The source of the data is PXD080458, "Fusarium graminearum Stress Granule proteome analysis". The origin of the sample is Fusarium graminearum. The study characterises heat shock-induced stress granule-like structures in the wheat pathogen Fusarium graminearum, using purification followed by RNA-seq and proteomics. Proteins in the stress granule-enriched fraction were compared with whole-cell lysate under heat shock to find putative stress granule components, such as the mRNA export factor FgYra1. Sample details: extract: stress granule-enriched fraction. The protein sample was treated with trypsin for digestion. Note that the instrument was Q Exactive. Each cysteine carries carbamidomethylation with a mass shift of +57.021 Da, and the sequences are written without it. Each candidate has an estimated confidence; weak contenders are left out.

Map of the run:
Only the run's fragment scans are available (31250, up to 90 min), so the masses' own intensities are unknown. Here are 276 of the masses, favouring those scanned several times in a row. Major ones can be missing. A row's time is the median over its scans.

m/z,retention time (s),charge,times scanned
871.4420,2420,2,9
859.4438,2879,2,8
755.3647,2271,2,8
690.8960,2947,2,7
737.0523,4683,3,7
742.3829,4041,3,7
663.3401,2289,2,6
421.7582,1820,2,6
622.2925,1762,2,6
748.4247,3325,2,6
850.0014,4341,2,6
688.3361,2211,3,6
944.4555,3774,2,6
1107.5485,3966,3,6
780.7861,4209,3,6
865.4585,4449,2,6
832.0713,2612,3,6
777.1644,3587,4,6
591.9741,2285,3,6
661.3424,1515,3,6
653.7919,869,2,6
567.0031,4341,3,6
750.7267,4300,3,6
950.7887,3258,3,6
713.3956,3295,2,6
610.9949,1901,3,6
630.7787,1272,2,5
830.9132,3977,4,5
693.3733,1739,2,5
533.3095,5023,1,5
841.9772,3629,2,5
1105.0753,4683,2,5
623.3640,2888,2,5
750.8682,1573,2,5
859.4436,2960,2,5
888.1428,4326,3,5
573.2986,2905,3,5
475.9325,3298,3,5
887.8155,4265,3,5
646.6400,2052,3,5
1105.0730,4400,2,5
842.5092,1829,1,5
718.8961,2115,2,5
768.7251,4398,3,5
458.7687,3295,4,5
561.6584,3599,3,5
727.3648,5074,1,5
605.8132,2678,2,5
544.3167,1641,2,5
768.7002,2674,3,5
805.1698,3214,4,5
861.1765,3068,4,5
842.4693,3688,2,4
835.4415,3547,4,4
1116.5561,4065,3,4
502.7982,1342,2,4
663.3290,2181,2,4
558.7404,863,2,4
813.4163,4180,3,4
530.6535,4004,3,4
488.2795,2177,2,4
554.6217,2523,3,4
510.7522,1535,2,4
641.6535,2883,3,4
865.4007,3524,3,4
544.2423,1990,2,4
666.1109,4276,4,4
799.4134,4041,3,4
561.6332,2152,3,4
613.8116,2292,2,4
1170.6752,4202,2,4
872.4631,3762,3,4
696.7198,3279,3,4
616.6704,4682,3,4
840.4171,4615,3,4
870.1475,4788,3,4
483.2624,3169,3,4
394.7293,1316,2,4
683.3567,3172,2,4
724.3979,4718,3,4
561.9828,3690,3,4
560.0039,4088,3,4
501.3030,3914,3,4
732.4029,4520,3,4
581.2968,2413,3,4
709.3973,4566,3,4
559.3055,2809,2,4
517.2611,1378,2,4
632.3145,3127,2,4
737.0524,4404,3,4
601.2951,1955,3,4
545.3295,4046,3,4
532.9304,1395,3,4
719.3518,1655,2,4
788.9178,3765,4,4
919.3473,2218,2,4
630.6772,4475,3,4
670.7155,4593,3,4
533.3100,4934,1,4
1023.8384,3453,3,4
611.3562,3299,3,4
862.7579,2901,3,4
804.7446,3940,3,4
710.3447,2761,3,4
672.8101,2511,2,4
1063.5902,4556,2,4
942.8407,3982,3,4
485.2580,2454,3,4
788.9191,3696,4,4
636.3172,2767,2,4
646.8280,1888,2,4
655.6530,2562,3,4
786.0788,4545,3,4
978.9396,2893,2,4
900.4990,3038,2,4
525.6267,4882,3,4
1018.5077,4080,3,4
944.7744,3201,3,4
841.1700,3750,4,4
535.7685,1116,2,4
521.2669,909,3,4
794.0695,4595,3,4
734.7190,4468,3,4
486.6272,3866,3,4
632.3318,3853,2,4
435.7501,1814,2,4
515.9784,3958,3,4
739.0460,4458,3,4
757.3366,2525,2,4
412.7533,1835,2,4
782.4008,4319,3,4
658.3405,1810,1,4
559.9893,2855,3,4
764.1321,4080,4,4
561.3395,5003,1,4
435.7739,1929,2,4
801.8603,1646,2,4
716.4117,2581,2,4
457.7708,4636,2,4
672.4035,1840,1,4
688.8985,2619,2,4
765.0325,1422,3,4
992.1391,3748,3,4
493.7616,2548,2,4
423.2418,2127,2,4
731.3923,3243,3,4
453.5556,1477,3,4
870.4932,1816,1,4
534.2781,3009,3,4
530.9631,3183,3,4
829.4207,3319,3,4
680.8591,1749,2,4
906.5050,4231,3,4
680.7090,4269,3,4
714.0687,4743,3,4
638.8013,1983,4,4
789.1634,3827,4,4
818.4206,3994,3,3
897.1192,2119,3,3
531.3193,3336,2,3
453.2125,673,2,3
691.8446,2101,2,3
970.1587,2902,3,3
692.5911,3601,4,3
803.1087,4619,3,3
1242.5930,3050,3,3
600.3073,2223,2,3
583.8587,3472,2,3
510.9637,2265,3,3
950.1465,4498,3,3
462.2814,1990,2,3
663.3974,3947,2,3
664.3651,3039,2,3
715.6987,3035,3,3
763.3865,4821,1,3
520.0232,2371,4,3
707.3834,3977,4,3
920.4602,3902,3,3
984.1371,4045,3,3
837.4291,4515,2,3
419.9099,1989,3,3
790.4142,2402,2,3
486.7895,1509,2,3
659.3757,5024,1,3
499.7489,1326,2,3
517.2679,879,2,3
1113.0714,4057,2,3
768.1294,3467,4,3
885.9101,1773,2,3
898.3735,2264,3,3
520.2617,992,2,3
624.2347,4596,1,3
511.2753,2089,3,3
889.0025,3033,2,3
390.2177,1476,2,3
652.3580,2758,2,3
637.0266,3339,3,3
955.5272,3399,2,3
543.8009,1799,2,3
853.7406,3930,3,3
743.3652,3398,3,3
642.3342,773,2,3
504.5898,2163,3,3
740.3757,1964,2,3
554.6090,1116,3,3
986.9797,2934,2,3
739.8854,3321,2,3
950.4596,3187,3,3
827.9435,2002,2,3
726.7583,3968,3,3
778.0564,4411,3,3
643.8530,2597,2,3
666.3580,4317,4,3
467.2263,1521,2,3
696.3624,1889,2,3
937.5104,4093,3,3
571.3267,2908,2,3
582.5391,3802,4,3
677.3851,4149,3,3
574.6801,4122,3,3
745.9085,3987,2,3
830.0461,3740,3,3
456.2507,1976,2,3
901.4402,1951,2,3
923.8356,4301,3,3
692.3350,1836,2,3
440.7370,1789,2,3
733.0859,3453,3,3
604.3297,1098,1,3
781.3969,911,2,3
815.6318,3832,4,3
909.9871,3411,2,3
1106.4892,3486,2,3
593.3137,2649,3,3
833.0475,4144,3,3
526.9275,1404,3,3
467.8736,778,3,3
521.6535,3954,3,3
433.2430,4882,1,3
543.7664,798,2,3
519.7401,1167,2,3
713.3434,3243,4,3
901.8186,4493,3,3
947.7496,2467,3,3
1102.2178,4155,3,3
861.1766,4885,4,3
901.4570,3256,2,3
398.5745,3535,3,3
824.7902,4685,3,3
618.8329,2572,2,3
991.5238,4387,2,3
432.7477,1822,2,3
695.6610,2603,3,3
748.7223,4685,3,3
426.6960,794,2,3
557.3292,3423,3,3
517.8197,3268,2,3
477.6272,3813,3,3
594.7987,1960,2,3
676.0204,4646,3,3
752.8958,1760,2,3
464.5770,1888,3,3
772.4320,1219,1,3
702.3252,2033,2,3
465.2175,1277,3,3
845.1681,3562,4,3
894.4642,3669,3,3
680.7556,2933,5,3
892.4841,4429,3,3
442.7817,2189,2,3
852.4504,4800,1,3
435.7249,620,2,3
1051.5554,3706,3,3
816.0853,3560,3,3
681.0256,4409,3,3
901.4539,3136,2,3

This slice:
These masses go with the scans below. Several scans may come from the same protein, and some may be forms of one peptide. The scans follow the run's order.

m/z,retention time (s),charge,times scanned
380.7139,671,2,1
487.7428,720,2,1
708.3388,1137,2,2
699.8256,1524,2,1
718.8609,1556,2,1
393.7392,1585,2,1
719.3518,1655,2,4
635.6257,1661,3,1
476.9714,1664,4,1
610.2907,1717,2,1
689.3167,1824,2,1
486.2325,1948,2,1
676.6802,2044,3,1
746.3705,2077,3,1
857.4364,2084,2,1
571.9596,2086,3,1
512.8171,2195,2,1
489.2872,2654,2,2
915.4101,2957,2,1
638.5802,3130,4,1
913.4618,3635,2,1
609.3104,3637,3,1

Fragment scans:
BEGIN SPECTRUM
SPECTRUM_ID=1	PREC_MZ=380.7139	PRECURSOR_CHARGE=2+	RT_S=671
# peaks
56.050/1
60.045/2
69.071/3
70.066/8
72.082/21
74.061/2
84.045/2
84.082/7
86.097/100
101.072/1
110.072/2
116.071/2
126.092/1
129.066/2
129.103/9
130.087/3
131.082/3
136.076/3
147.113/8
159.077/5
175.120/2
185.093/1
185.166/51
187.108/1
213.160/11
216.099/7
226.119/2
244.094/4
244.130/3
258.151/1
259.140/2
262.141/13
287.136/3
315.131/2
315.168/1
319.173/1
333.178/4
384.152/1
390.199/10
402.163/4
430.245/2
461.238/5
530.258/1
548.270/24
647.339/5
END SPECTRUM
Interpretation: IVSAGADK
Confidence: 99%
Identified fragments: 147.113 y1 | 262.141 y2 | 333.178 y3 | 390.199 y4 | 461.238 y5 | 548.270 y6 | 647.339 y7 | 213.160 b2 | 129.103 y1-H2O | 130.087 y1-NH3 | 244.130 y2-H2O | 315.168 y3-H2O | 530.258 y6-H2O | 185.166 a2 | 101.072 AG-CO internal | 129.066 AG internal | 131.082 SA-CO internal | 159.077 SA internal | 187.108 VS internal | 216.099 SAG internal | 244.094 GAD internal | 287.136 SAGA internal | 315.131 AGAD internal | 60.045 imm S | 72.082 imm V | 84.082 imm K-NH3 | 86.097 imm L/I

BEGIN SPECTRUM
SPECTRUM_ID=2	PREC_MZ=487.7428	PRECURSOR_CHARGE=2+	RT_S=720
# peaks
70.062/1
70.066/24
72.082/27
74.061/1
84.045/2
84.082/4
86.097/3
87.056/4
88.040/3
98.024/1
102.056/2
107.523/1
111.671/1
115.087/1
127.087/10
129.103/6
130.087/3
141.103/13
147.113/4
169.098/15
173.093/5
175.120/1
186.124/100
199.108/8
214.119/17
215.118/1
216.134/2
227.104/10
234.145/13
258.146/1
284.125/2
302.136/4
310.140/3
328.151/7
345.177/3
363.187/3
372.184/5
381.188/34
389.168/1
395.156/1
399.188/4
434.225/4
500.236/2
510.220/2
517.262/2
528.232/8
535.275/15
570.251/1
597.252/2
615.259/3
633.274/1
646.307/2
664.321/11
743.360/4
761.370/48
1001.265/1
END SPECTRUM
Interpretation: NVPETAESK
Confidence: 99%
Identified fragments: 147.113 y1 | 234.145 y2 | 363.187 y3 | 434.225 y4 | 535.275 y5 | 664.321 y6 | 761.370 y7 | 381.188 y7^2 | 214.119 b2 | 129.103 y1-H2O | 130.087 y1-NH3 | 216.134 y2-H2O | 345.177 y3-H2O | 517.262 y5-H2O | 646.307 y6-H2O | 743.360 y7-H2O | 372.184 y7-H2O^2 | 87.056 a1 | 186.124 a2 | 173.093 TA internal | 199.108 PE-CO internal | 227.104 PE internal | 284.125 ETA-H2O internal | 302.136 ETA internal | 310.140 PET-H2O internal | 328.151 PET internal | 389.168 TAES internal | 399.188 PETA internal | 528.232 PETAE internal | 615.259 PETAES internal | 70.066 imm P | 72.082 imm V | 74.061 imm T | 84.045 imm E-H2O | 84.082 imm K-NH3 | 102.056 imm E

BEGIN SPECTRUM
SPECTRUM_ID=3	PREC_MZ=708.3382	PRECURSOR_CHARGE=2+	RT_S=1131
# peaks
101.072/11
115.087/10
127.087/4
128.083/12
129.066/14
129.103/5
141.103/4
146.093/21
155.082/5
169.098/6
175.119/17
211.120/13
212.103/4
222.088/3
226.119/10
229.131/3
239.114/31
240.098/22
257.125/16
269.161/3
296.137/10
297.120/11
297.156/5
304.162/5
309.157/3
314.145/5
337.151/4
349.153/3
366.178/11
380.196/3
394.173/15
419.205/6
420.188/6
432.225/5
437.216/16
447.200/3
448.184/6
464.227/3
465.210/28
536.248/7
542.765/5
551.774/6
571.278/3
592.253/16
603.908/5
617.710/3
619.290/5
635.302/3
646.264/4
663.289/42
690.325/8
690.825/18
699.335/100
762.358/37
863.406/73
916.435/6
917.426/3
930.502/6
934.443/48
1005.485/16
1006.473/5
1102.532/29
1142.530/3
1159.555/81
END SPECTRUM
Interpretation: QQGPAATVACQER
Confidence: 99%
Identified fragments: 175.119 y1 | 304.162 y2 | 432.225 y3 | 592.253 y4 | 663.289 y5 | 762.358 y6 | 863.406 y7 | 934.443 y8 | 1005.485 y9 | 1102.532 y10 | 551.774 y10^2 | 1159.555 y11 | 257.125 b2 | 314.145 b3 | 646.264 y5-NH3 | 916.435 y8-H2O | 917.426 y8-NH3 | 542.765 y10-H2O^2 | 1142.530 y11-NH3 | 571.278 y11-H2O^2 | 635.302 y12-H2O^2 | 239.114 b2-H2O | 240.098 b2-NH3 | 296.137 b3-H2O | 297.120 b3-NH3 | 394.173 b4-NH3 | 464.227 b5-H2O | 465.210 b5-NH3 | 536.248 b6-NH3 | 101.072 a1 | 229.131 a2 | 699.335 parent-H2O^2 | 127.087 GP-CO internal | 141.103 PA-CO internal | 155.082 GP internal | 169.098 PA internal | 226.119 GPA internal | 297.156 GPAA internal

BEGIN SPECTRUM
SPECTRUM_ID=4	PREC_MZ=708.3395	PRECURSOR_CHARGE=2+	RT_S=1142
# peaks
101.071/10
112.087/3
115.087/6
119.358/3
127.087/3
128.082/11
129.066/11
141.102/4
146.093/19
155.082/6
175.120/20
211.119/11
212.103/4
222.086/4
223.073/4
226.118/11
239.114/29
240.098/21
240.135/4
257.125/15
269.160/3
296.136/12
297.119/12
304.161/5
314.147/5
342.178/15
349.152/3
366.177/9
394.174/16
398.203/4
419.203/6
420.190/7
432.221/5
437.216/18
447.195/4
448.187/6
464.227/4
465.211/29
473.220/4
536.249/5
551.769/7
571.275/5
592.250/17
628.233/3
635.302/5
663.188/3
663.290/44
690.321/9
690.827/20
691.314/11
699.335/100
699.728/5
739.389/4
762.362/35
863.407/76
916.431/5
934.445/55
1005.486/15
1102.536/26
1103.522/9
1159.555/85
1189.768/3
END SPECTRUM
The same precursor as scan 3 and at about the same time. Recurring here: that scan's y5, y6, y7, y8, y9, y10, y10^2 and y11.
Interpretation: QQGPAATVACQER
Confidence: 99%
Identified fragments: 175.120 y1 | 304.161 y2 | 432.221 y3 | 592.250 y4 | 663.290 y5 | 762.362 y6 | 863.407 y7 | 934.445 y8 | 1005.486 y9 | 1102.536 y10 | 551.769 y10^2 | 1159.555 y11 | 257.125 b2 | 314.147 b3 | 916.431 y8-H2O | 571.275 y11-H2O^2 | 635.302 y12-H2O^2 | 239.114 b2-H2O | 240.098 b2-NH3 | 296.136 b3-H2O | 297.119 b3-NH3 | 394.174 b4-NH3 | 464.227 b5-H2O | 465.211 b5-NH3 | 536.249 b6-NH3 | 101.071 a1 | 699.335 parent-H2O^2 | 127.087 GP-CO internal | 155.082 GP internal | 226.118 GPA internal | 240.135 PAA internal | 112.087 imm R-NH3

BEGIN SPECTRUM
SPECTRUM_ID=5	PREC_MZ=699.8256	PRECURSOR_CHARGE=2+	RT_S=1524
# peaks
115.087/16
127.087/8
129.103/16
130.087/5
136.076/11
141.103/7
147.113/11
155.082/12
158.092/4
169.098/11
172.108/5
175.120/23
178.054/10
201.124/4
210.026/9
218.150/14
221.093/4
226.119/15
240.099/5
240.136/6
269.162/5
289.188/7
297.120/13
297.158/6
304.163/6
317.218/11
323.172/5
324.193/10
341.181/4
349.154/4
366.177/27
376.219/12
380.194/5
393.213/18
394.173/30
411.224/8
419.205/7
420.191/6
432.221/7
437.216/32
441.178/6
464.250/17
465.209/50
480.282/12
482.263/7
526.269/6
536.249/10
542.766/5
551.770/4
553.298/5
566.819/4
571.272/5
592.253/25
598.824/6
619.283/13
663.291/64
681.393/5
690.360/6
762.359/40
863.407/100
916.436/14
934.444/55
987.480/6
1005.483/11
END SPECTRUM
Relative to scan 3, the neutral mass is about 17.03 Da lighter. Shared peaks include that scan's y3, y4, y5, y6, y7, y8, y9 and y10^2. Moved by the same mass: that scan's b2 to 240.099, b3 to 297.120.
Interpretation: [Gln->pyro-Glu]-QQGPAATVACQER
Confidence: 99%
Identified fragments: 175.120 y1 | 304.163 y2 | 432.221 y3 | 592.253 y4 | 663.291 y5 | 762.359 y6 | 863.407 y7 | 934.444 y8 | 1005.483 y9 | 551.770 y10^2 | 240.099 b2 | 297.120 b3 | 394.173 b4 | 465.209 b5 | 536.249 b6 | 158.092 y1-NH3 | 916.436 y8-H2O | 987.480 y9-H2O | 542.766 y10-H2O^2 | 571.272 y11-H2O^2 | 619.283 b7-H2O | 366.177 a4 | 437.216 a5 | 127.087 GP-CO internal | 141.103 PA-CO internal | 155.082 GP internal | 169.098 PA internal | 201.124 TV internal | 226.119 GPA internal | 240.136 PAA internal | 297.158 GPAA internal | 341.181 PAAT internal

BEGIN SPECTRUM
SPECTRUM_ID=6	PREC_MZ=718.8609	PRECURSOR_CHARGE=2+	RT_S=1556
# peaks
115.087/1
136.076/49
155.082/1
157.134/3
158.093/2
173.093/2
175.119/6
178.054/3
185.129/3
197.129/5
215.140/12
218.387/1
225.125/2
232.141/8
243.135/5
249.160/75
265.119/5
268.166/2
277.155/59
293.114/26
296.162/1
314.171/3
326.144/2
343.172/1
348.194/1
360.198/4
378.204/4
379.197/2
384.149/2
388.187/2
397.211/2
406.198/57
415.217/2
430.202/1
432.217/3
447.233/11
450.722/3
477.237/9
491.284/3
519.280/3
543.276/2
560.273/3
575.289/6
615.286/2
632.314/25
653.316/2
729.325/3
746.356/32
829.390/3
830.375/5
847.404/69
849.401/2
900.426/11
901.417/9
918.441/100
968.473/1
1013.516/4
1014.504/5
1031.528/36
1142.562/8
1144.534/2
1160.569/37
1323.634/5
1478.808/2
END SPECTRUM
Interpretation: IYEIATNGQSQGR
Confidence: 99%
Identified fragments: 175.119 y1 | 232.141 y2 | 360.198 y3 | 447.233 y4 | 575.289 y5 | 632.314 y6 | 746.356 y7 | 847.404 y8 | 918.441 y9 | 1031.528 y10 | 1160.569 y11 | 1323.634 y12 | 277.155 b2 | 406.198 b3 | 519.280 b4 | 158.093 y1-NH3 | 343.172 y3-NH3 | 430.202 y4-NH3 | 615.286 y6-NH3 | 729.325 y7-NH3 | 829.390 y8-H2O | 830.375 y8-NH3 | 900.426 y9-H2O | 901.417 y9-NH3 | 450.722 y9-H2O^2 | 1013.516 y10-H2O | 1014.504 y10-NH3 | 1142.562 y11-H2O | 653.316 y12-H2O^2 | 388.187 b3-H2O | 249.160 a2 | 378.204 a3 | 155.082 AT-H2O internal | 157.134 IA-CO internal | 173.093 AT internal | 185.129 IA internal | 215.140 EI-CO internal | 225.125 EI-H2O internal | 243.135 EI internal | 265.119 YE-CO internal | 293.114 YE internal | 296.162 EIA-H2O internal | 314.171 EIA internal | 415.217 EIAT internal | 477.237 YEIA internal | 136.076 imm Y

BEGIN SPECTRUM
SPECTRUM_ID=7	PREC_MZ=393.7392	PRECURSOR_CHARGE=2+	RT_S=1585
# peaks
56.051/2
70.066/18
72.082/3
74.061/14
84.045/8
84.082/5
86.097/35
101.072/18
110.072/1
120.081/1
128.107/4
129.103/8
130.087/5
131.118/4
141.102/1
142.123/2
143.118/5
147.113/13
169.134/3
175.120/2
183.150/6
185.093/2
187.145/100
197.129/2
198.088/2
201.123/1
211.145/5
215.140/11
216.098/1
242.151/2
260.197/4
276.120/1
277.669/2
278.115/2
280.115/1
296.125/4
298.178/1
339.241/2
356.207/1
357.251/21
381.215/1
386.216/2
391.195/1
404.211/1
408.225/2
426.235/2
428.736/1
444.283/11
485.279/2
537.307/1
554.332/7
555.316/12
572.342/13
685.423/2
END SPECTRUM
Interpretation: TLQSPLK
Confidence: 99%
Identified fragments: 147.113 y1 | 260.197 y2 | 357.251 y3 | 444.283 y4 | 572.342 y5 | 685.423 y6 | 215.140 b2 | 129.103 y1-H2O | 130.087 y1-NH3 | 339.241 y3-H2O | 554.332 y5-H2O | 555.316 y5-NH3 | 277.669 y5-H2O^2 | 197.129 b2-H2O | 74.061 a1 | 187.145 a2 | 183.150 PL-CO internal | 185.093 SP internal | 198.088 QS-H2O internal | 211.145 PL internal | 216.098 QS internal | 242.151 LQ internal | 298.178 SPL internal | 426.235 LQSP internal | 70.066 imm P | 84.045 imm Q-NH3 | 84.082 imm K-NH3 | 86.097 imm L/I | 101.072 imm Q

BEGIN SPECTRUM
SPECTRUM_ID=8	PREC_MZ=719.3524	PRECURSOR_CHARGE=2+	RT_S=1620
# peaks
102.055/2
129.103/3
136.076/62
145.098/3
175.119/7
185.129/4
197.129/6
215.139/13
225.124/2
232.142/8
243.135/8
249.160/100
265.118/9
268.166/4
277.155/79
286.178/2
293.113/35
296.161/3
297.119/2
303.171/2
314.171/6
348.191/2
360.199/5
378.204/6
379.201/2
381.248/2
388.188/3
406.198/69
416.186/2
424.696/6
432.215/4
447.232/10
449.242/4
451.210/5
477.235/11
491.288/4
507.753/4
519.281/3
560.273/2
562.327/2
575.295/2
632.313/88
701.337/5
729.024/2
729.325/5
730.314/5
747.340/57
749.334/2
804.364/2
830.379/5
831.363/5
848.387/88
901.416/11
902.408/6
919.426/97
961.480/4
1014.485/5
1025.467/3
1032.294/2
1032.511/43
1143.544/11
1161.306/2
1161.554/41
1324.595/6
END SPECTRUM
Relative to scan 6, the neutral mass is about 0.98 Da heavier. The peaks in common include that scan's b3, b4, y1, y2, y3, y4, y5 and y6. Moved by the same mass: scan 6's y7 to 747.340, y8 to 848.387, y9 to 919.426, y10 to 1032.511, y11 to 1161.554.
Interpretation: IYEIATN[Deamidated]GQSQGR
Confidence: 99%
Identified fragments: 175.119 y1 | 232.142 y2 | 360.199 y3 | 447.232 y4 | 575.295 y5 | 632.313 y6 | 747.340 y7 | 848.387 y8 | 424.696 y8^2 | 919.426 y9 | 1032.511 y10 | 1161.554 y11 | 277.155 b2 | 406.198 b3 | 519.281 b4 | 729.325 y7-H2O | 730.314 y7-NH3 | 830.379 y8-H2O | 831.363 y8-NH3 | 416.186 y8-NH3^2 | 901.416 y9-H2O | 451.210 y9-H2O^2 | 507.753 y10-H2O^2 | 1143.544 y11-H2O | 388.188 b3-H2O | 249.160 a2 | 378.204 a3 | 491.288 a4 | 185.129 IA internal | 215.139 EI-CO internal | 225.124 EI-H2O internal | 243.135 EI internal | 265.118 YE-CO internal | 268.166 IAT-H2O internal | 286.178 IAT internal | 293.113 YE internal | 296.161 EIA-H2O internal | 314.171 EIA internal | 477.235 YEIA internal | 102.055 imm E | 136.076 imm Y

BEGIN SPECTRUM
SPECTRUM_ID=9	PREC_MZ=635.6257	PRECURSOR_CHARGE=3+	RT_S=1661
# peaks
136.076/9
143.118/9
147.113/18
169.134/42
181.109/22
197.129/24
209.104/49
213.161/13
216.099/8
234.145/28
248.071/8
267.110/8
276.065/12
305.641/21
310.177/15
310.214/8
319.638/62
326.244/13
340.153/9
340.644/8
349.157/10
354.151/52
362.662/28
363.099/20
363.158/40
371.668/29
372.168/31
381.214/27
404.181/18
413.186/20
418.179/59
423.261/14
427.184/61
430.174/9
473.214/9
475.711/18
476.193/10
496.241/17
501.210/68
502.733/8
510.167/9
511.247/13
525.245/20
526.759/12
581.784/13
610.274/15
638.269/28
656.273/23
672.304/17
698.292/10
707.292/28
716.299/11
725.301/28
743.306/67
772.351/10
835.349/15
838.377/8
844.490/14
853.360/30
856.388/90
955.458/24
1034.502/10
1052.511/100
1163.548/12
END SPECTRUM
Interpretation: HAYEHSQPVLSCDFSK
Confidence: 99%
Identified fragments: 147.113 y1 | 234.145 y2 | 381.214 y3 | 496.241 y4 | 656.273 y5 | 743.306 y6 | 856.388 y7 | 955.458 y8 | 1052.511 y9 | 526.759 y9^2 | 209.104 b2 | 372.168 b3 | 501.210 b4 | 638.269 b5 | 319.638 b5^2 | 725.301 b6 | 363.158 b6^2 | 853.360 b7 | 427.184 b7^2 | 475.711 b8^2 | 525.245 b9^2 | 581.784 b10^2 | 838.377 y7-H2O | 1034.502 y9-H2O | 1163.548 y10-NH3 | 707.292 b6-H2O | 835.349 b7-H2O | 418.179 b7-H2O^2 | 181.109 a2 | 473.214 a4 | 610.274 a5 | 169.134 PV-CO internal | 197.129 PV internal | 213.161 VL internal | 216.099 SQ internal | 248.071 SC internal | 267.110 EH internal | 276.065 CD internal | 310.214 PVL internal | 363.099 SCD internal | 430.174 YEH internal | 510.167 SCDF internal | 672.304 PVLSCD internal | 136.076 imm Y

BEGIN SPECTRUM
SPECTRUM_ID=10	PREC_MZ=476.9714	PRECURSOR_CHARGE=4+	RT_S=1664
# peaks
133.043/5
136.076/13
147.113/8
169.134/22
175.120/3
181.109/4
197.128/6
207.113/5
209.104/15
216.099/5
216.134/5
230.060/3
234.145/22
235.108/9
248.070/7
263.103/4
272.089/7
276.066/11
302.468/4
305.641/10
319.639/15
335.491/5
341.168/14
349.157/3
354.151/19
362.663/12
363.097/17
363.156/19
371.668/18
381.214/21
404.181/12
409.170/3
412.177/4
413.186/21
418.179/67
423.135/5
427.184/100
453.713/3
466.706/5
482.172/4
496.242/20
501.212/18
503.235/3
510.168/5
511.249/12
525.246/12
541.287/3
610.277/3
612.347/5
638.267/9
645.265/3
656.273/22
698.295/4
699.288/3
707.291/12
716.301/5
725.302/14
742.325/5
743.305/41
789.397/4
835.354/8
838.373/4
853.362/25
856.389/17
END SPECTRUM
The same neutral mass as scan 9, in a different charge state and at about the same time. The peaks in common include scan 9's b9^2, y1, y2, y3, y4, y5, y6 and y7.
Interpretation: HAYEHSQPVLSCDFSK
Confidence: 99%
Identified fragments: 147.113 y1 | 234.145 y2 | 381.214 y3 | 496.242 y4 | 656.273 y5 | 743.305 y6 | 856.389 y7 | 209.104 b2 | 501.212 b4 | 638.267 b5 | 319.639 b5^2 | 725.302 b6 | 363.156 b6^2 | 853.362 b7 | 427.184 b7^2 | 525.246 b9^2 | 216.134 y2-H2O | 838.373 y7-H2O | 707.291 b6-H2O | 835.354 b7-H2O | 418.179 b7-H2O^2 | 466.706 b8-H2O^2 | 181.109 a2 | 610.277 a5 | 169.134 PV-CO internal | 197.128 PV internal | 207.113 AY-CO internal | 216.099 SQ internal | 230.060 SC-H2O internal | 235.108 AY internal | 248.070 SC internal | 263.103 DF internal | 276.066 CD internal | 363.097 SCD internal | 423.135 CDF internal | 510.168 SCDF internal | 133.043 imm C(cam) | 136.076 imm Y

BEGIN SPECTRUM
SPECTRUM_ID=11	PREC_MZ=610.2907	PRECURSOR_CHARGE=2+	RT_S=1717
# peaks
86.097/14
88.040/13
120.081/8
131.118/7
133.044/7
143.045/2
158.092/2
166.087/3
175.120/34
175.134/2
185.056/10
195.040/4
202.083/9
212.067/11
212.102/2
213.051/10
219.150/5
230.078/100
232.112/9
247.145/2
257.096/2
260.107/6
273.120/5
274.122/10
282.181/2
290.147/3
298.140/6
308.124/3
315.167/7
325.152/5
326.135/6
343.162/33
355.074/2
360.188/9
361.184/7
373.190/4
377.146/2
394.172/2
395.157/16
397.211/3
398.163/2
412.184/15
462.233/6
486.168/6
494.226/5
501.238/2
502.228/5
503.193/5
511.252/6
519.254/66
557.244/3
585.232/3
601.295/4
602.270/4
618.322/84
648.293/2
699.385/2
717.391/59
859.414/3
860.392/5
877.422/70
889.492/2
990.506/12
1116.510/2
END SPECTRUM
Interpretation: DNLCVVGTADR
Confidence: 99%
Identified fragments: 175.120 y1 | 290.147 y2 | 361.184 y3 | 462.233 y4 | 519.254 y5 | 618.322 y6 | 717.391 y7 | 877.422 y8 | 990.506 y9 | 230.078 b2 | 343.162 b3 | 503.193 b4 | 158.092 y1-NH3 | 273.120 y2-NH3 | 501.238 y5-H2O | 502.228 y5-NH3 | 699.385 y7-H2O | 860.392 y8-NH3 | 212.067 b2-H2O | 213.051 b2-NH3 | 325.152 b3-H2O | 326.135 b3-NH3 | 486.168 b4-NH3 | 585.232 b5-NH3 | 88.040 a1 | 202.083 a2 | 315.167 a3 | 232.112 CV-CO internal | 260.107 CV internal | 274.122 LC internal | 373.190 LCV internal | 86.097 imm L/I | 133.044 imm C(cam)

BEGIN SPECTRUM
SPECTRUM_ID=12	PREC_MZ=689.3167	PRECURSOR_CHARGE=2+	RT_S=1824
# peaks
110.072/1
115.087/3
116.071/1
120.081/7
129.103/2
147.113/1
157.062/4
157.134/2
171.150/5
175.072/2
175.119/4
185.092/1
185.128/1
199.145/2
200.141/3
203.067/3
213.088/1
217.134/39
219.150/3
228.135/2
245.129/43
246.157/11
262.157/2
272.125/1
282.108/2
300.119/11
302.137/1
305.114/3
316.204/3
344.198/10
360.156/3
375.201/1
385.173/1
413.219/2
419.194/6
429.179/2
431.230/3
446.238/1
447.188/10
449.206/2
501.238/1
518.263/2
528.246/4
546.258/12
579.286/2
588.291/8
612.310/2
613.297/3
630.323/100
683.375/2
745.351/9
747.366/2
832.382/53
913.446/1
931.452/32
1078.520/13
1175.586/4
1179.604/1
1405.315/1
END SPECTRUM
Interpretation: SDPFVSDPSAEAR
Confidence: 99%
Identified fragments: 175.119 y1 | 246.157 y2 | 375.201 y3 | 446.238 y4 | 630.323 y6 | 745.351 y7 | 832.382 y8 | 931.452 y9 | 1078.520 y10 | 588.291 y11^2 | 203.067 b2 | 300.119 b3 | 447.188 b4 | 546.258 b5 | 612.310 y6-H2O | 613.297 y6-NH3 | 913.446 y9-H2O | 579.286 y11-H2O^2 | 282.108 b3-H2O | 429.179 b4-H2O | 528.246 b5-H2O | 175.072 a2 | 272.125 a3 | 419.194 a4 | 518.263 a5 | 185.092 PS internal | 213.088 DP internal | 217.134 PF-CO internal | 245.129 PF internal | 302.137 VSD internal | 344.198 PFV internal | 360.156 DPF internal | 385.173 PSAE internal | 431.230 PFVS internal | 449.206 FVSD internal | 120.081 imm F

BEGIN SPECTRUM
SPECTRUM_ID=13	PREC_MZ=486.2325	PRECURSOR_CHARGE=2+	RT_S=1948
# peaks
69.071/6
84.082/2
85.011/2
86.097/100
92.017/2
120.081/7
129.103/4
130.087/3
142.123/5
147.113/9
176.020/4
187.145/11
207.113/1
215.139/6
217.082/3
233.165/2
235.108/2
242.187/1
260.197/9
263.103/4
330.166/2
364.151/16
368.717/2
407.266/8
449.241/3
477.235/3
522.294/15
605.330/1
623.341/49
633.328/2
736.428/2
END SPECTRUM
Interpretation: no confident match

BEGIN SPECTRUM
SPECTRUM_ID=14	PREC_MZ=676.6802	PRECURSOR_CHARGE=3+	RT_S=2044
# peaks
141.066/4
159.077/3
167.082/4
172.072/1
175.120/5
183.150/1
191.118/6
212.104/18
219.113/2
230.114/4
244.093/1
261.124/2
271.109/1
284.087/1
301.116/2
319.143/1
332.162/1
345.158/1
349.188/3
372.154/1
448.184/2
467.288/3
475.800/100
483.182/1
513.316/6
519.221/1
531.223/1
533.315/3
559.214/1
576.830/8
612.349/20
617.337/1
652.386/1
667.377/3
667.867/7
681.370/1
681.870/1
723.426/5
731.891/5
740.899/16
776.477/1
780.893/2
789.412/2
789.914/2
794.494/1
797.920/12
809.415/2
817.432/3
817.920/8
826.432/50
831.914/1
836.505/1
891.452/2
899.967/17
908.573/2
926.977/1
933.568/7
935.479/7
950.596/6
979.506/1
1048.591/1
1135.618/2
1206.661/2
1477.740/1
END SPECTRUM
Interpretation: ASAFGNEQASDPIARPQIR
Confidence: 99%
Identified fragments: 175.120 y1 | 513.316 y4 | 950.596 y8 | 475.800 y8^2 | 533.315 y9^2 | 576.830 y10^2 | 612.349 y11^2 | 740.899 y13^2 | 797.920 y14^2 | 826.432 y15^2 | 899.967 y16^2 | 935.479 y17^2 | 159.077 b2 | 230.114 b3 | 652.386 y5-NH3 | 723.426 y6-NH3 | 836.505 y7-NH3 | 933.568 y8-NH3 | 467.288 y8-NH3^2 | 1048.591 y9-NH3 | 1135.618 y10-NH3 | 1206.661 y11-NH3 | 667.377 y12-H2O^2 | 667.867 y12-NH3^2 | 731.891 y13-H2O^2 | 789.412 y14-NH3^2 | 817.432 y15-H2O^2 | 817.920 y15-NH3^2 | 891.452 y16-NH3^2 | 926.977 y17-NH3^2 | 141.066 b2-H2O | 212.104 b3-H2O | 531.223 b6-NH3 | 172.072 GN internal | 191.118 AF-CO internal | 219.113 AF internal | 244.093 NE internal | 301.116 GNE internal | 319.143 FGN internal | 372.154 NEQ internal | 448.184 FGNE internal | 789.914 y14-NH3^2 M+1

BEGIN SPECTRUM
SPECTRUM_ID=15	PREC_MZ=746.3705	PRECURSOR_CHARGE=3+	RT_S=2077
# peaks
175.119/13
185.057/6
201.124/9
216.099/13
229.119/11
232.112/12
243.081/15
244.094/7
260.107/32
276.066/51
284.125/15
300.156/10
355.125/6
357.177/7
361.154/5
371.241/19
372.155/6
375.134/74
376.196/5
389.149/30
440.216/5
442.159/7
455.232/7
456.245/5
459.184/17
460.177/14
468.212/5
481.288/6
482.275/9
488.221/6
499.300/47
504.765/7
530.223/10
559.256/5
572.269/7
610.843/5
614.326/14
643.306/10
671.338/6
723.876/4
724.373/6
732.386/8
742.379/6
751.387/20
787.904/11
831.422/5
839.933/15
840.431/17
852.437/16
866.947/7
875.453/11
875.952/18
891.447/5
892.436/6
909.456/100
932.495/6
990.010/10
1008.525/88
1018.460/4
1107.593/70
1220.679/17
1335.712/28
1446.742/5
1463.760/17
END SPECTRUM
Interpretation: VCDLASQQDIVVGTHDQPVR
Confidence: 99%
Identified fragments: 175.119 y1 | 371.241 y3 | 499.300 y4 | 614.326 y5 | 751.387 y6 | 376.196 y6^2 | 852.437 y7 | 909.456 y8 | 455.232 y8^2 | 1008.525 y9 | 504.765 y9^2 | 1107.593 y10 | 1220.679 y11 | 610.843 y11^2 | 1335.712 y12 | 1463.760 y13 | 732.386 y13^2 | 839.933 y15^2 | 875.453 y16^2 | 260.107 b2 | 375.134 b3 | 488.221 b4 | 559.256 b5 | 481.288 y4-H2O | 482.275 y4-NH3 | 891.447 y8-H2O | 892.436 y8-NH3 | 1446.742 y13-NH3 | 723.876 y13-NH3^2 | 787.904 y14-NH3^2 | 831.422 y15-NH3^2 | 232.112 a2 | 201.124 DL-CO internal | 216.099 SQ internal | 229.119 DL internal | 244.094 QD internal | 276.066 CD internal | 300.156 DLA internal | 357.177 QDI internal | 372.155 QQD internal | 389.149 CDL internal | 440.216 DQPV internal | 456.245 QDIV internal | 459.184 SQQD internal | 724.373 y13-NH3^2 M+1 | 840.431 y15^2 M+1 | 875.952 y16^2 M+1

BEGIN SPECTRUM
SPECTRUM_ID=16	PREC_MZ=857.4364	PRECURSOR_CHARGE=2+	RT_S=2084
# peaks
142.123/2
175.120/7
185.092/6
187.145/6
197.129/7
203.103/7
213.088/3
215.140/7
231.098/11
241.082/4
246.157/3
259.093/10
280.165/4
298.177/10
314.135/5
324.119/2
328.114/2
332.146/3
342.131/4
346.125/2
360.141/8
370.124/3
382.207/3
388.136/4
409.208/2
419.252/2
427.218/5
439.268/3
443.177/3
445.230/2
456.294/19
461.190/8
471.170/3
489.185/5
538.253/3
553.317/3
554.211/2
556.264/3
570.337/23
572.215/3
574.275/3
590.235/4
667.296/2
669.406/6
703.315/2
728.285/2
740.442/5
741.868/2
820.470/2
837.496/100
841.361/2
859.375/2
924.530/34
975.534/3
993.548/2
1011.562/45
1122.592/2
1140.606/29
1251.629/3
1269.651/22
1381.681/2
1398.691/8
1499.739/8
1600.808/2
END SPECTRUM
Interpretation: ITTEEESSPAVNPLAR
Confidence: 99%
Identified fragments: 175.120 y1 | 246.157 y2 | 456.294 y4 | 570.337 y5 | 669.406 y6 | 740.442 y7 | 837.496 y8 | 419.252 y8^2 | 924.530 y9 | 1011.562 y10 | 1140.606 y11 | 1269.651 y12 | 1398.691 y13 | 1499.739 y14 | 215.140 b2 | 445.230 b4 | 574.275 b5 | 703.315 b6 | 439.268 y4-NH3 | 553.317 y5-NH3 | 820.470 y8-NH3 | 993.548 y10-H2O | 1122.592 y11-H2O | 1251.629 y12-H2O | 197.129 b2-H2O | 298.177 b3-H2O | 427.218 b4-H2O | 556.264 b5-H2O | 859.375 b8-H2O | 187.145 a2 | 185.092 SP internal | 203.103 TT internal | 213.088 TE-H2O internal | 231.098 TE internal | 241.082 EE-H2O internal | 259.093 EE internal | 314.135 TTE-H2O internal | 328.114 EES-H2O internal | 332.146 TTE internal | 342.131 TEE-H2O internal | 346.125 EES internal | 360.141 TEE internal | 370.124 EEE-H2O internal | 382.207 PAVN internal | 388.136 EEE internal | 461.190 TTEE internal | 489.185 TEEE internal

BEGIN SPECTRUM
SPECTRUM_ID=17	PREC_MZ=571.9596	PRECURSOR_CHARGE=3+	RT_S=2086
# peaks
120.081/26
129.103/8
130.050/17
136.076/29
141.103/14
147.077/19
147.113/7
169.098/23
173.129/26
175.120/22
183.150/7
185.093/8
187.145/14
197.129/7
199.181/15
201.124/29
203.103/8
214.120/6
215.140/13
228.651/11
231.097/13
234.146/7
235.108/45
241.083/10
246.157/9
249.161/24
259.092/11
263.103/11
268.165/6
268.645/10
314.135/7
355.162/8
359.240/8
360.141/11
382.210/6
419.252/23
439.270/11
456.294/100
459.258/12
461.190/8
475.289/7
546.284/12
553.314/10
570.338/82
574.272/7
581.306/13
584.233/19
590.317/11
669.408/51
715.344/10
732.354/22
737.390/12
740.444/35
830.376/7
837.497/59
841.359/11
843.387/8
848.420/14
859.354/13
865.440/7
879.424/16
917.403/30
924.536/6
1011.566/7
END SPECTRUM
The same neutral mass as scan 16, in a different charge state and at about the same time. Recurring here: that scan's y4, y5, y6, y7, y8, y8^2, y9 and y10.
Interpretation: ITTEEESSPAVNPLAR
Confidence: 99%
Identified fragments: 175.120 y1 | 246.157 y2 | 359.240 y3 | 456.294 y4 | 228.651 y4^2 | 570.338 y5 | 669.408 y6 | 740.444 y7 | 837.497 y8 | 419.252 y8^2 | 924.536 y9 | 1011.566 y10 | 215.140 b2 | 574.272 b5 | 439.270 y4-NH3 | 553.314 y5-NH3 | 197.129 b2-H2O | 187.145 a2 | 141.103 PA-CO internal | 169.098 PA internal | 185.093 SP internal | 203.103 TT internal | 214.120 VN internal | 231.097 TE internal | 241.083 EE-H2O internal | 259.092 EE internal | 268.165 PAV internal | 360.141 TEE internal | 382.210 PAVN internal | 461.190 TTEE internal

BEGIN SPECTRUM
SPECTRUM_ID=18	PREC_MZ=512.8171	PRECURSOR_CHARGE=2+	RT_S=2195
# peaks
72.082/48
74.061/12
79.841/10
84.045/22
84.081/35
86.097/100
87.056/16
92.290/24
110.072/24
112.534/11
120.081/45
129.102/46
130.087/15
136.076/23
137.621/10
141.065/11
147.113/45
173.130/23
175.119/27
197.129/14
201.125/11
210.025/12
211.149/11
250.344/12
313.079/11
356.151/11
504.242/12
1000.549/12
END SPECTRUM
Interpretation: unknown

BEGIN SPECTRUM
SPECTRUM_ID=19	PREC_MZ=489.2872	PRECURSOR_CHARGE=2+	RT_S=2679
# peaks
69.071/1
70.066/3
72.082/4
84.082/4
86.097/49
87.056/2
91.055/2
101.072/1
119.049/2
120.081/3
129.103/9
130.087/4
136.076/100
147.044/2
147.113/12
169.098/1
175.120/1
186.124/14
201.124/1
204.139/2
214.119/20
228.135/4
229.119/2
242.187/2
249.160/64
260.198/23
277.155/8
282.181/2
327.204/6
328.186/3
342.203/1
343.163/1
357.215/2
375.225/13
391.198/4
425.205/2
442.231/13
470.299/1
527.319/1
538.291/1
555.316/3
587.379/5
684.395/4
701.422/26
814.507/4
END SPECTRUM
Interpretation: YINVIDLK
Confidence: 99%
Identified fragments: 147.113 y1 | 260.198 y2 | 375.225 y3 | 587.379 y5 | 701.422 y6 | 814.507 y7 | 277.155 b2 | 391.198 b3 | 129.103 y1-H2O | 130.087 y1-NH3 | 242.187 y2-H2O | 357.215 y3-H2O | 470.299 y4-H2O | 684.395 y6-NH3 | 249.160 a2 | 186.124 NV-CO internal | 201.124 ID-CO internal | 214.119 NV internal | 228.135 IN internal | 229.119 ID internal | 327.204 INV internal | 328.186 VID internal | 342.203 IDL internal | 442.231 NVID internal | 72.082 imm V | 84.082 imm K-NH3 | 86.097 imm L/I | 87.056 imm N | 136.076 imm Y

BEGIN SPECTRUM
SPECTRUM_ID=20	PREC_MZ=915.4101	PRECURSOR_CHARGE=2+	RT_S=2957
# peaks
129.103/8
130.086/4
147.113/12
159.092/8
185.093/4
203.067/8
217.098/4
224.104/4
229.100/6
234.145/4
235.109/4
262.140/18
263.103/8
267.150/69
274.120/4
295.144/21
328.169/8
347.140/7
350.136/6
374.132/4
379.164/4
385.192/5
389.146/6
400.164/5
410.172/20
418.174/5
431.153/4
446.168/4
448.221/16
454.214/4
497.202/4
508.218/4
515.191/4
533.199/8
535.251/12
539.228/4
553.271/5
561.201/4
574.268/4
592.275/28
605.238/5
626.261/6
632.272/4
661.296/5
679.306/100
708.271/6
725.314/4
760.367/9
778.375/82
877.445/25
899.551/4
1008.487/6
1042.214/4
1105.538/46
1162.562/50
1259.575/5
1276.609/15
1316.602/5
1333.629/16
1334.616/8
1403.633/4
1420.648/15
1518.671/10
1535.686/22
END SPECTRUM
Interpretation: FFDSGNGPMVVSGSWDK
Confidence: 99%
Identified fragments: 147.113 y1 | 262.140 y2 | 448.221 y3 | 535.251 y4 | 592.275 y5 | 679.306 y6 | 778.375 y7 | 877.445 y8 | 1008.487 y9 | 1105.538 y10 | 553.271 y10^2 | 1162.562 y11 | 1276.609 y12 | 1333.629 y13 | 1420.648 y14 | 1535.686 y15 | 295.144 b2 | 410.172 b3 | 497.202 b4 | 129.103 y1-H2O | 130.086 y1-NH3 | 574.268 y5-H2O | 661.296 y6-H2O | 760.367 y7-H2O | 1259.575 y12-NH3 | 1316.602 y13-NH3 | 1403.633 y14-NH3 | 1518.671 y15-NH3 | 708.271 b7-NH3 | 267.150 a2 | 203.067 DS internal | 229.100 PM internal | 235.109 FD-CO internal | 263.103 FD internal | 274.120 SW internal | 328.169 PMV internal | 350.136 FDS internal | 374.132 DSGN internal | 385.192 GPMV internal | 389.146 SWD internal | 400.164 NGPM internal | 418.174 SGSW internal | 446.168 GSWD internal | 159.092 imm W

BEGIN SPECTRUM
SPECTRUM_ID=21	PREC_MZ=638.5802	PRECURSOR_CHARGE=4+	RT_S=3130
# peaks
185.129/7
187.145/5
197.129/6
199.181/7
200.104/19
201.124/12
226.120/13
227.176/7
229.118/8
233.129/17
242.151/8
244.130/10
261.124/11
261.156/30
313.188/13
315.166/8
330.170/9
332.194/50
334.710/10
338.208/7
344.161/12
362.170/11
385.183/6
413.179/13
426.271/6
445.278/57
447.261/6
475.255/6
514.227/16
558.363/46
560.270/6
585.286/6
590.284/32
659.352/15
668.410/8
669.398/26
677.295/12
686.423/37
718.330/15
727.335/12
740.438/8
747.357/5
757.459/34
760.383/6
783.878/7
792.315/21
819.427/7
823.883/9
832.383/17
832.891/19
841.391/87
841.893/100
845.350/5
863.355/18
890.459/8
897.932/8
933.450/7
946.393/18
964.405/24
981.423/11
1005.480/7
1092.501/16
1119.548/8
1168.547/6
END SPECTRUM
Interpretation: TSSHTYDATKPYTLDIAQIIANK
Confidence: 99%
Identified fragments: 261.156 y2 | 332.194 y3 | 445.278 y4 | 558.363 y5 | 686.423 y6 | 757.459 y7 | 413.179 b4 | 514.227 b5 | 677.295 b6 | 792.315 b7 | 863.355 b8 | 964.405 b9 | 1092.501 b10 | 727.335 b13^2 | 783.878 b14^2 | 841.391 b15^2 | 897.932 b16^2 | 933.450 b17^2 | 244.130 y2-NH3 | 315.166 y3-NH3 | 669.398 y6-NH3 | 740.438 y7-NH3 | 845.350 b8-H2O | 946.393 b9-H2O | 718.330 b13-H2O^2 | 832.383 b15-H2O^2 | 385.183 a4 | 185.129 IA internal | 199.181 II-CO internal | 200.104 AQ internal | 201.124 LD-CO internal | 227.176 II internal | 229.118 LD internal | 233.129 PY-CO internal | 242.151 QI internal | 261.124 PY internal | 313.188 IAQ internal | 344.161 PYT-H2O internal | 362.170 PYT internal | 426.271 IAQI internal | 475.255 PYTL internal | 590.284 PYTLD internal | 832.891 b15-H2O^2 M+1 | 841.893 b15^2 M+1

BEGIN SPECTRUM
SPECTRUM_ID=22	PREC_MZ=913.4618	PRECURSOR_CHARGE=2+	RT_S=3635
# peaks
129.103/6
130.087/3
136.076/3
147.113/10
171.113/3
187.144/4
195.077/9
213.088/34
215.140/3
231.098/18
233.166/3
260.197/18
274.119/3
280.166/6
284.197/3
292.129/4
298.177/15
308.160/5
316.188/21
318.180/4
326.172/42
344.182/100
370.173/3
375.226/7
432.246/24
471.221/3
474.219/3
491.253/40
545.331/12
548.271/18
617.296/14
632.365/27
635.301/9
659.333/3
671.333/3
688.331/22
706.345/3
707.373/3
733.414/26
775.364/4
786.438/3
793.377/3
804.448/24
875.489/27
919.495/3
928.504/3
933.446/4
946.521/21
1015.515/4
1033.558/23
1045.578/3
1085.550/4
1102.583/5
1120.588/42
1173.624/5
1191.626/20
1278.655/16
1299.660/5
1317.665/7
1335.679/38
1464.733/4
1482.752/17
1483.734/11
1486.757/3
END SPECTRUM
Interpretation: [Acetyl]-STLFGSASSAAATSIGDLK
Confidence: 99%
Identified fragments: 147.113 y1 | 260.197 y2 | 375.226 y3 | 432.246 y4 | 545.331 y5 | 632.365 y6 | 733.414 y7 | 804.448 y8 | 875.489 y9 | 946.521 y10 | 1033.558 y11 | 1120.588 y12 | 1191.626 y13 | 1278.655 y14 | 1335.679 y15 | 1482.752 y16 | 231.098 b2 | 344.182 b3 | 491.253 b4 | 548.271 b5 | 635.301 b6 | 706.345 b7 | 793.377 b8 | 129.103 y1-H2O | 130.087 y1-NH3 | 786.438 y8-H2O | 928.504 y10-H2O | 1102.583 y12-H2O | 1173.624 y13-H2O | 1317.665 y15-H2O | 659.333 y15-H2O^2 | 1464.733 y16-H2O | 213.088 b2-H2O | 326.172 b3-H2O | 617.296 b6-H2O | 688.331 b7-H2O | 775.364 b8-H2O | 933.446 b10-H2O | 316.188 a3 | 171.113 IG internal | 187.144 TL-CO internal | 215.140 TL internal | 274.119 FGS-H2O internal | 292.129 FGS internal | 318.180 LFG internal

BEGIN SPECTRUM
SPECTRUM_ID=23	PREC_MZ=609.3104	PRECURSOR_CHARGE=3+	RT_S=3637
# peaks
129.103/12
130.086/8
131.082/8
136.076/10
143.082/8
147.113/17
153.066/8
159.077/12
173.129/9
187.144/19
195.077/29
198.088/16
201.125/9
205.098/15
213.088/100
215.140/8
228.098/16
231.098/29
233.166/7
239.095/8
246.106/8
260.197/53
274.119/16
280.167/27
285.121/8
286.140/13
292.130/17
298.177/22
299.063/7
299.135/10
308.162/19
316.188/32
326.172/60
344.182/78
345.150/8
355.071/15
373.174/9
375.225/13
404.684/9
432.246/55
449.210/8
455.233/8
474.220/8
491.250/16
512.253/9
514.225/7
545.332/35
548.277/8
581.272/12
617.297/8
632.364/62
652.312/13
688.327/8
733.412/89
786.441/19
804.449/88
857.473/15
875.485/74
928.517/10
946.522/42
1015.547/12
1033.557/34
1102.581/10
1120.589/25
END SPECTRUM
Same neutral mass as scan 22, in a different charge state and at about the same time. Recurring here: scan 22's y5, y6, y7, y8, y9, y10, y11 and y12.
Interpretation: [Acetyl]-STLFGSASSAAATSIGDLK
Confidence: 99%
Identified fragments: 147.113 y1 | 260.197 y2 | 375.225 y3 | 432.246 y4 | 545.332 y5 | 632.364 y6 | 733.412 y7 | 804.449 y8 | 875.485 y9 | 946.522 y10 | 1033.557 y11 | 1120.589 y12 | 231.098 b2 | 344.182 b3 | 491.250 b4 | 548.277 b5 | 129.103 y1-H2O | 130.086 y1-NH3 | 786.441 y8-H2O | 857.473 y9-H2O | 928.517 y10-H2O | 1015.547 y11-H2O | 1102.581 y12-H2O | 213.088 b2-H2O | 326.172 b3-H2O | 617.297 b6-H2O | 688.327 b7-H2O | 316.188 a3 | 131.082 SA-CO internal | 143.082 AA internal | 159.077 SA internal | 173.129 SI-CO internal | 187.144 TL-CO internal | 201.125 SI internal | 205.098 FG internal | 215.140 TL internal | 274.119 FGS-H2O internal | 286.140 IGD internal | 292.130 FGS internal | 373.174 SIGD internal

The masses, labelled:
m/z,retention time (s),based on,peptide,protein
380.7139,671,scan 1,IVSAGADK,Uncharacterized protein (A0A2H3FJ89)
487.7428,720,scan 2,NVPETAESK,Uncharacterized protein (A0A8H3JL48)
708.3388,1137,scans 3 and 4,QQGPAATVACQER,Uncharacterized protein (A0A2H3FJ89)
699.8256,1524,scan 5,[Gln->pyro-Glu]-QQGPAATVACQER,Uncharacterized protein (A0A2H3FJ89)
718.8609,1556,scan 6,IYEIATNGQSQGR,Uncharacterized protein (A0A2H3FJ89)
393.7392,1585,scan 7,TLQSPLK,Uncharacterized protein (A0A2H3FJ89)
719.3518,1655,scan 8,IYEIATN[Deamidated]GQSQGR,Uncharacterized protein (A0A2H3FJ89)
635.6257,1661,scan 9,HAYEHSQPVLSCDFSK,Uncharacterized protein (A0A2H3FJ89)
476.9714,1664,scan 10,HAYEHSQPVLSCDFSK,Uncharacterized protein (A0A2H3FJ89)
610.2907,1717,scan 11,DNLCVVGTADR,Uncharacterized protein (A0A2H3FJ89)
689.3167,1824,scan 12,SDPFVSDPSAEAR,Uncharacterized protein (A0A8H3JL48)
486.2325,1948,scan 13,not assigned,-
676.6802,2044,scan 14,ASAFGNEQASDPIARPQIR,Uncharacterized protein (A0A8H3JL48)
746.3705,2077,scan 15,VCDLASQQDIVVGTHDQPVR,Uncharacterized protein (A0A2H3FJ89)
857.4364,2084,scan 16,ITTEEESSPAVNPLAR,Uncharacterized protein (A0A8H3JL48)
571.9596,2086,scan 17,ITTEEESSPAVNPLAR,Uncharacterized protein (A0A8H3JL48)
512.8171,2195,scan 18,not assigned,-
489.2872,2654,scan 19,YINVIDLK,Uncharacterized protein (A0A2H3FJ89)
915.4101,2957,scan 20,FFDSGNGPMVVSGSWDK,Uncharacterized protein (A0A2H3FJ89)
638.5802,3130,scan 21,TSSHTYDATKPYTLDIAQIIANK,Uncharacterized protein (A0A8H3JL48)
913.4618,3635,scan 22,[Acetyl]-STLFGSASSAAATSIGDLK,Uncharacterized protein (A0A2H3FJ89)
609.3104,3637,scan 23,[Acetyl]-STLFGSASSAAATSIGDLK,Uncharacterized protein (A0A2H3FJ89)

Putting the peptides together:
- Scans 1, 3, 4, 5, 6, 7, 8, 9, 10, 11, 15, 19, 20, 22 and 23: 10 peptides of Uncharacterized protein (FUG_LOCUS35006, A0A2H3FJ89, Gibberella zeae). These scans cover residues 2-20, 59-87, 92-99, 103-122, 126-142, 151-163, 171-189 and 197-203 of its 356 residues.
- Scans 2, 12, 14, 16, 17 and 21: 5 peptides of Uncharacterized protein (MDCFG202_LOCUS232155, A0A8H3JL48, Gibberella zeae). These scans cover residues 114-142 and 169-219 of its 306 residues.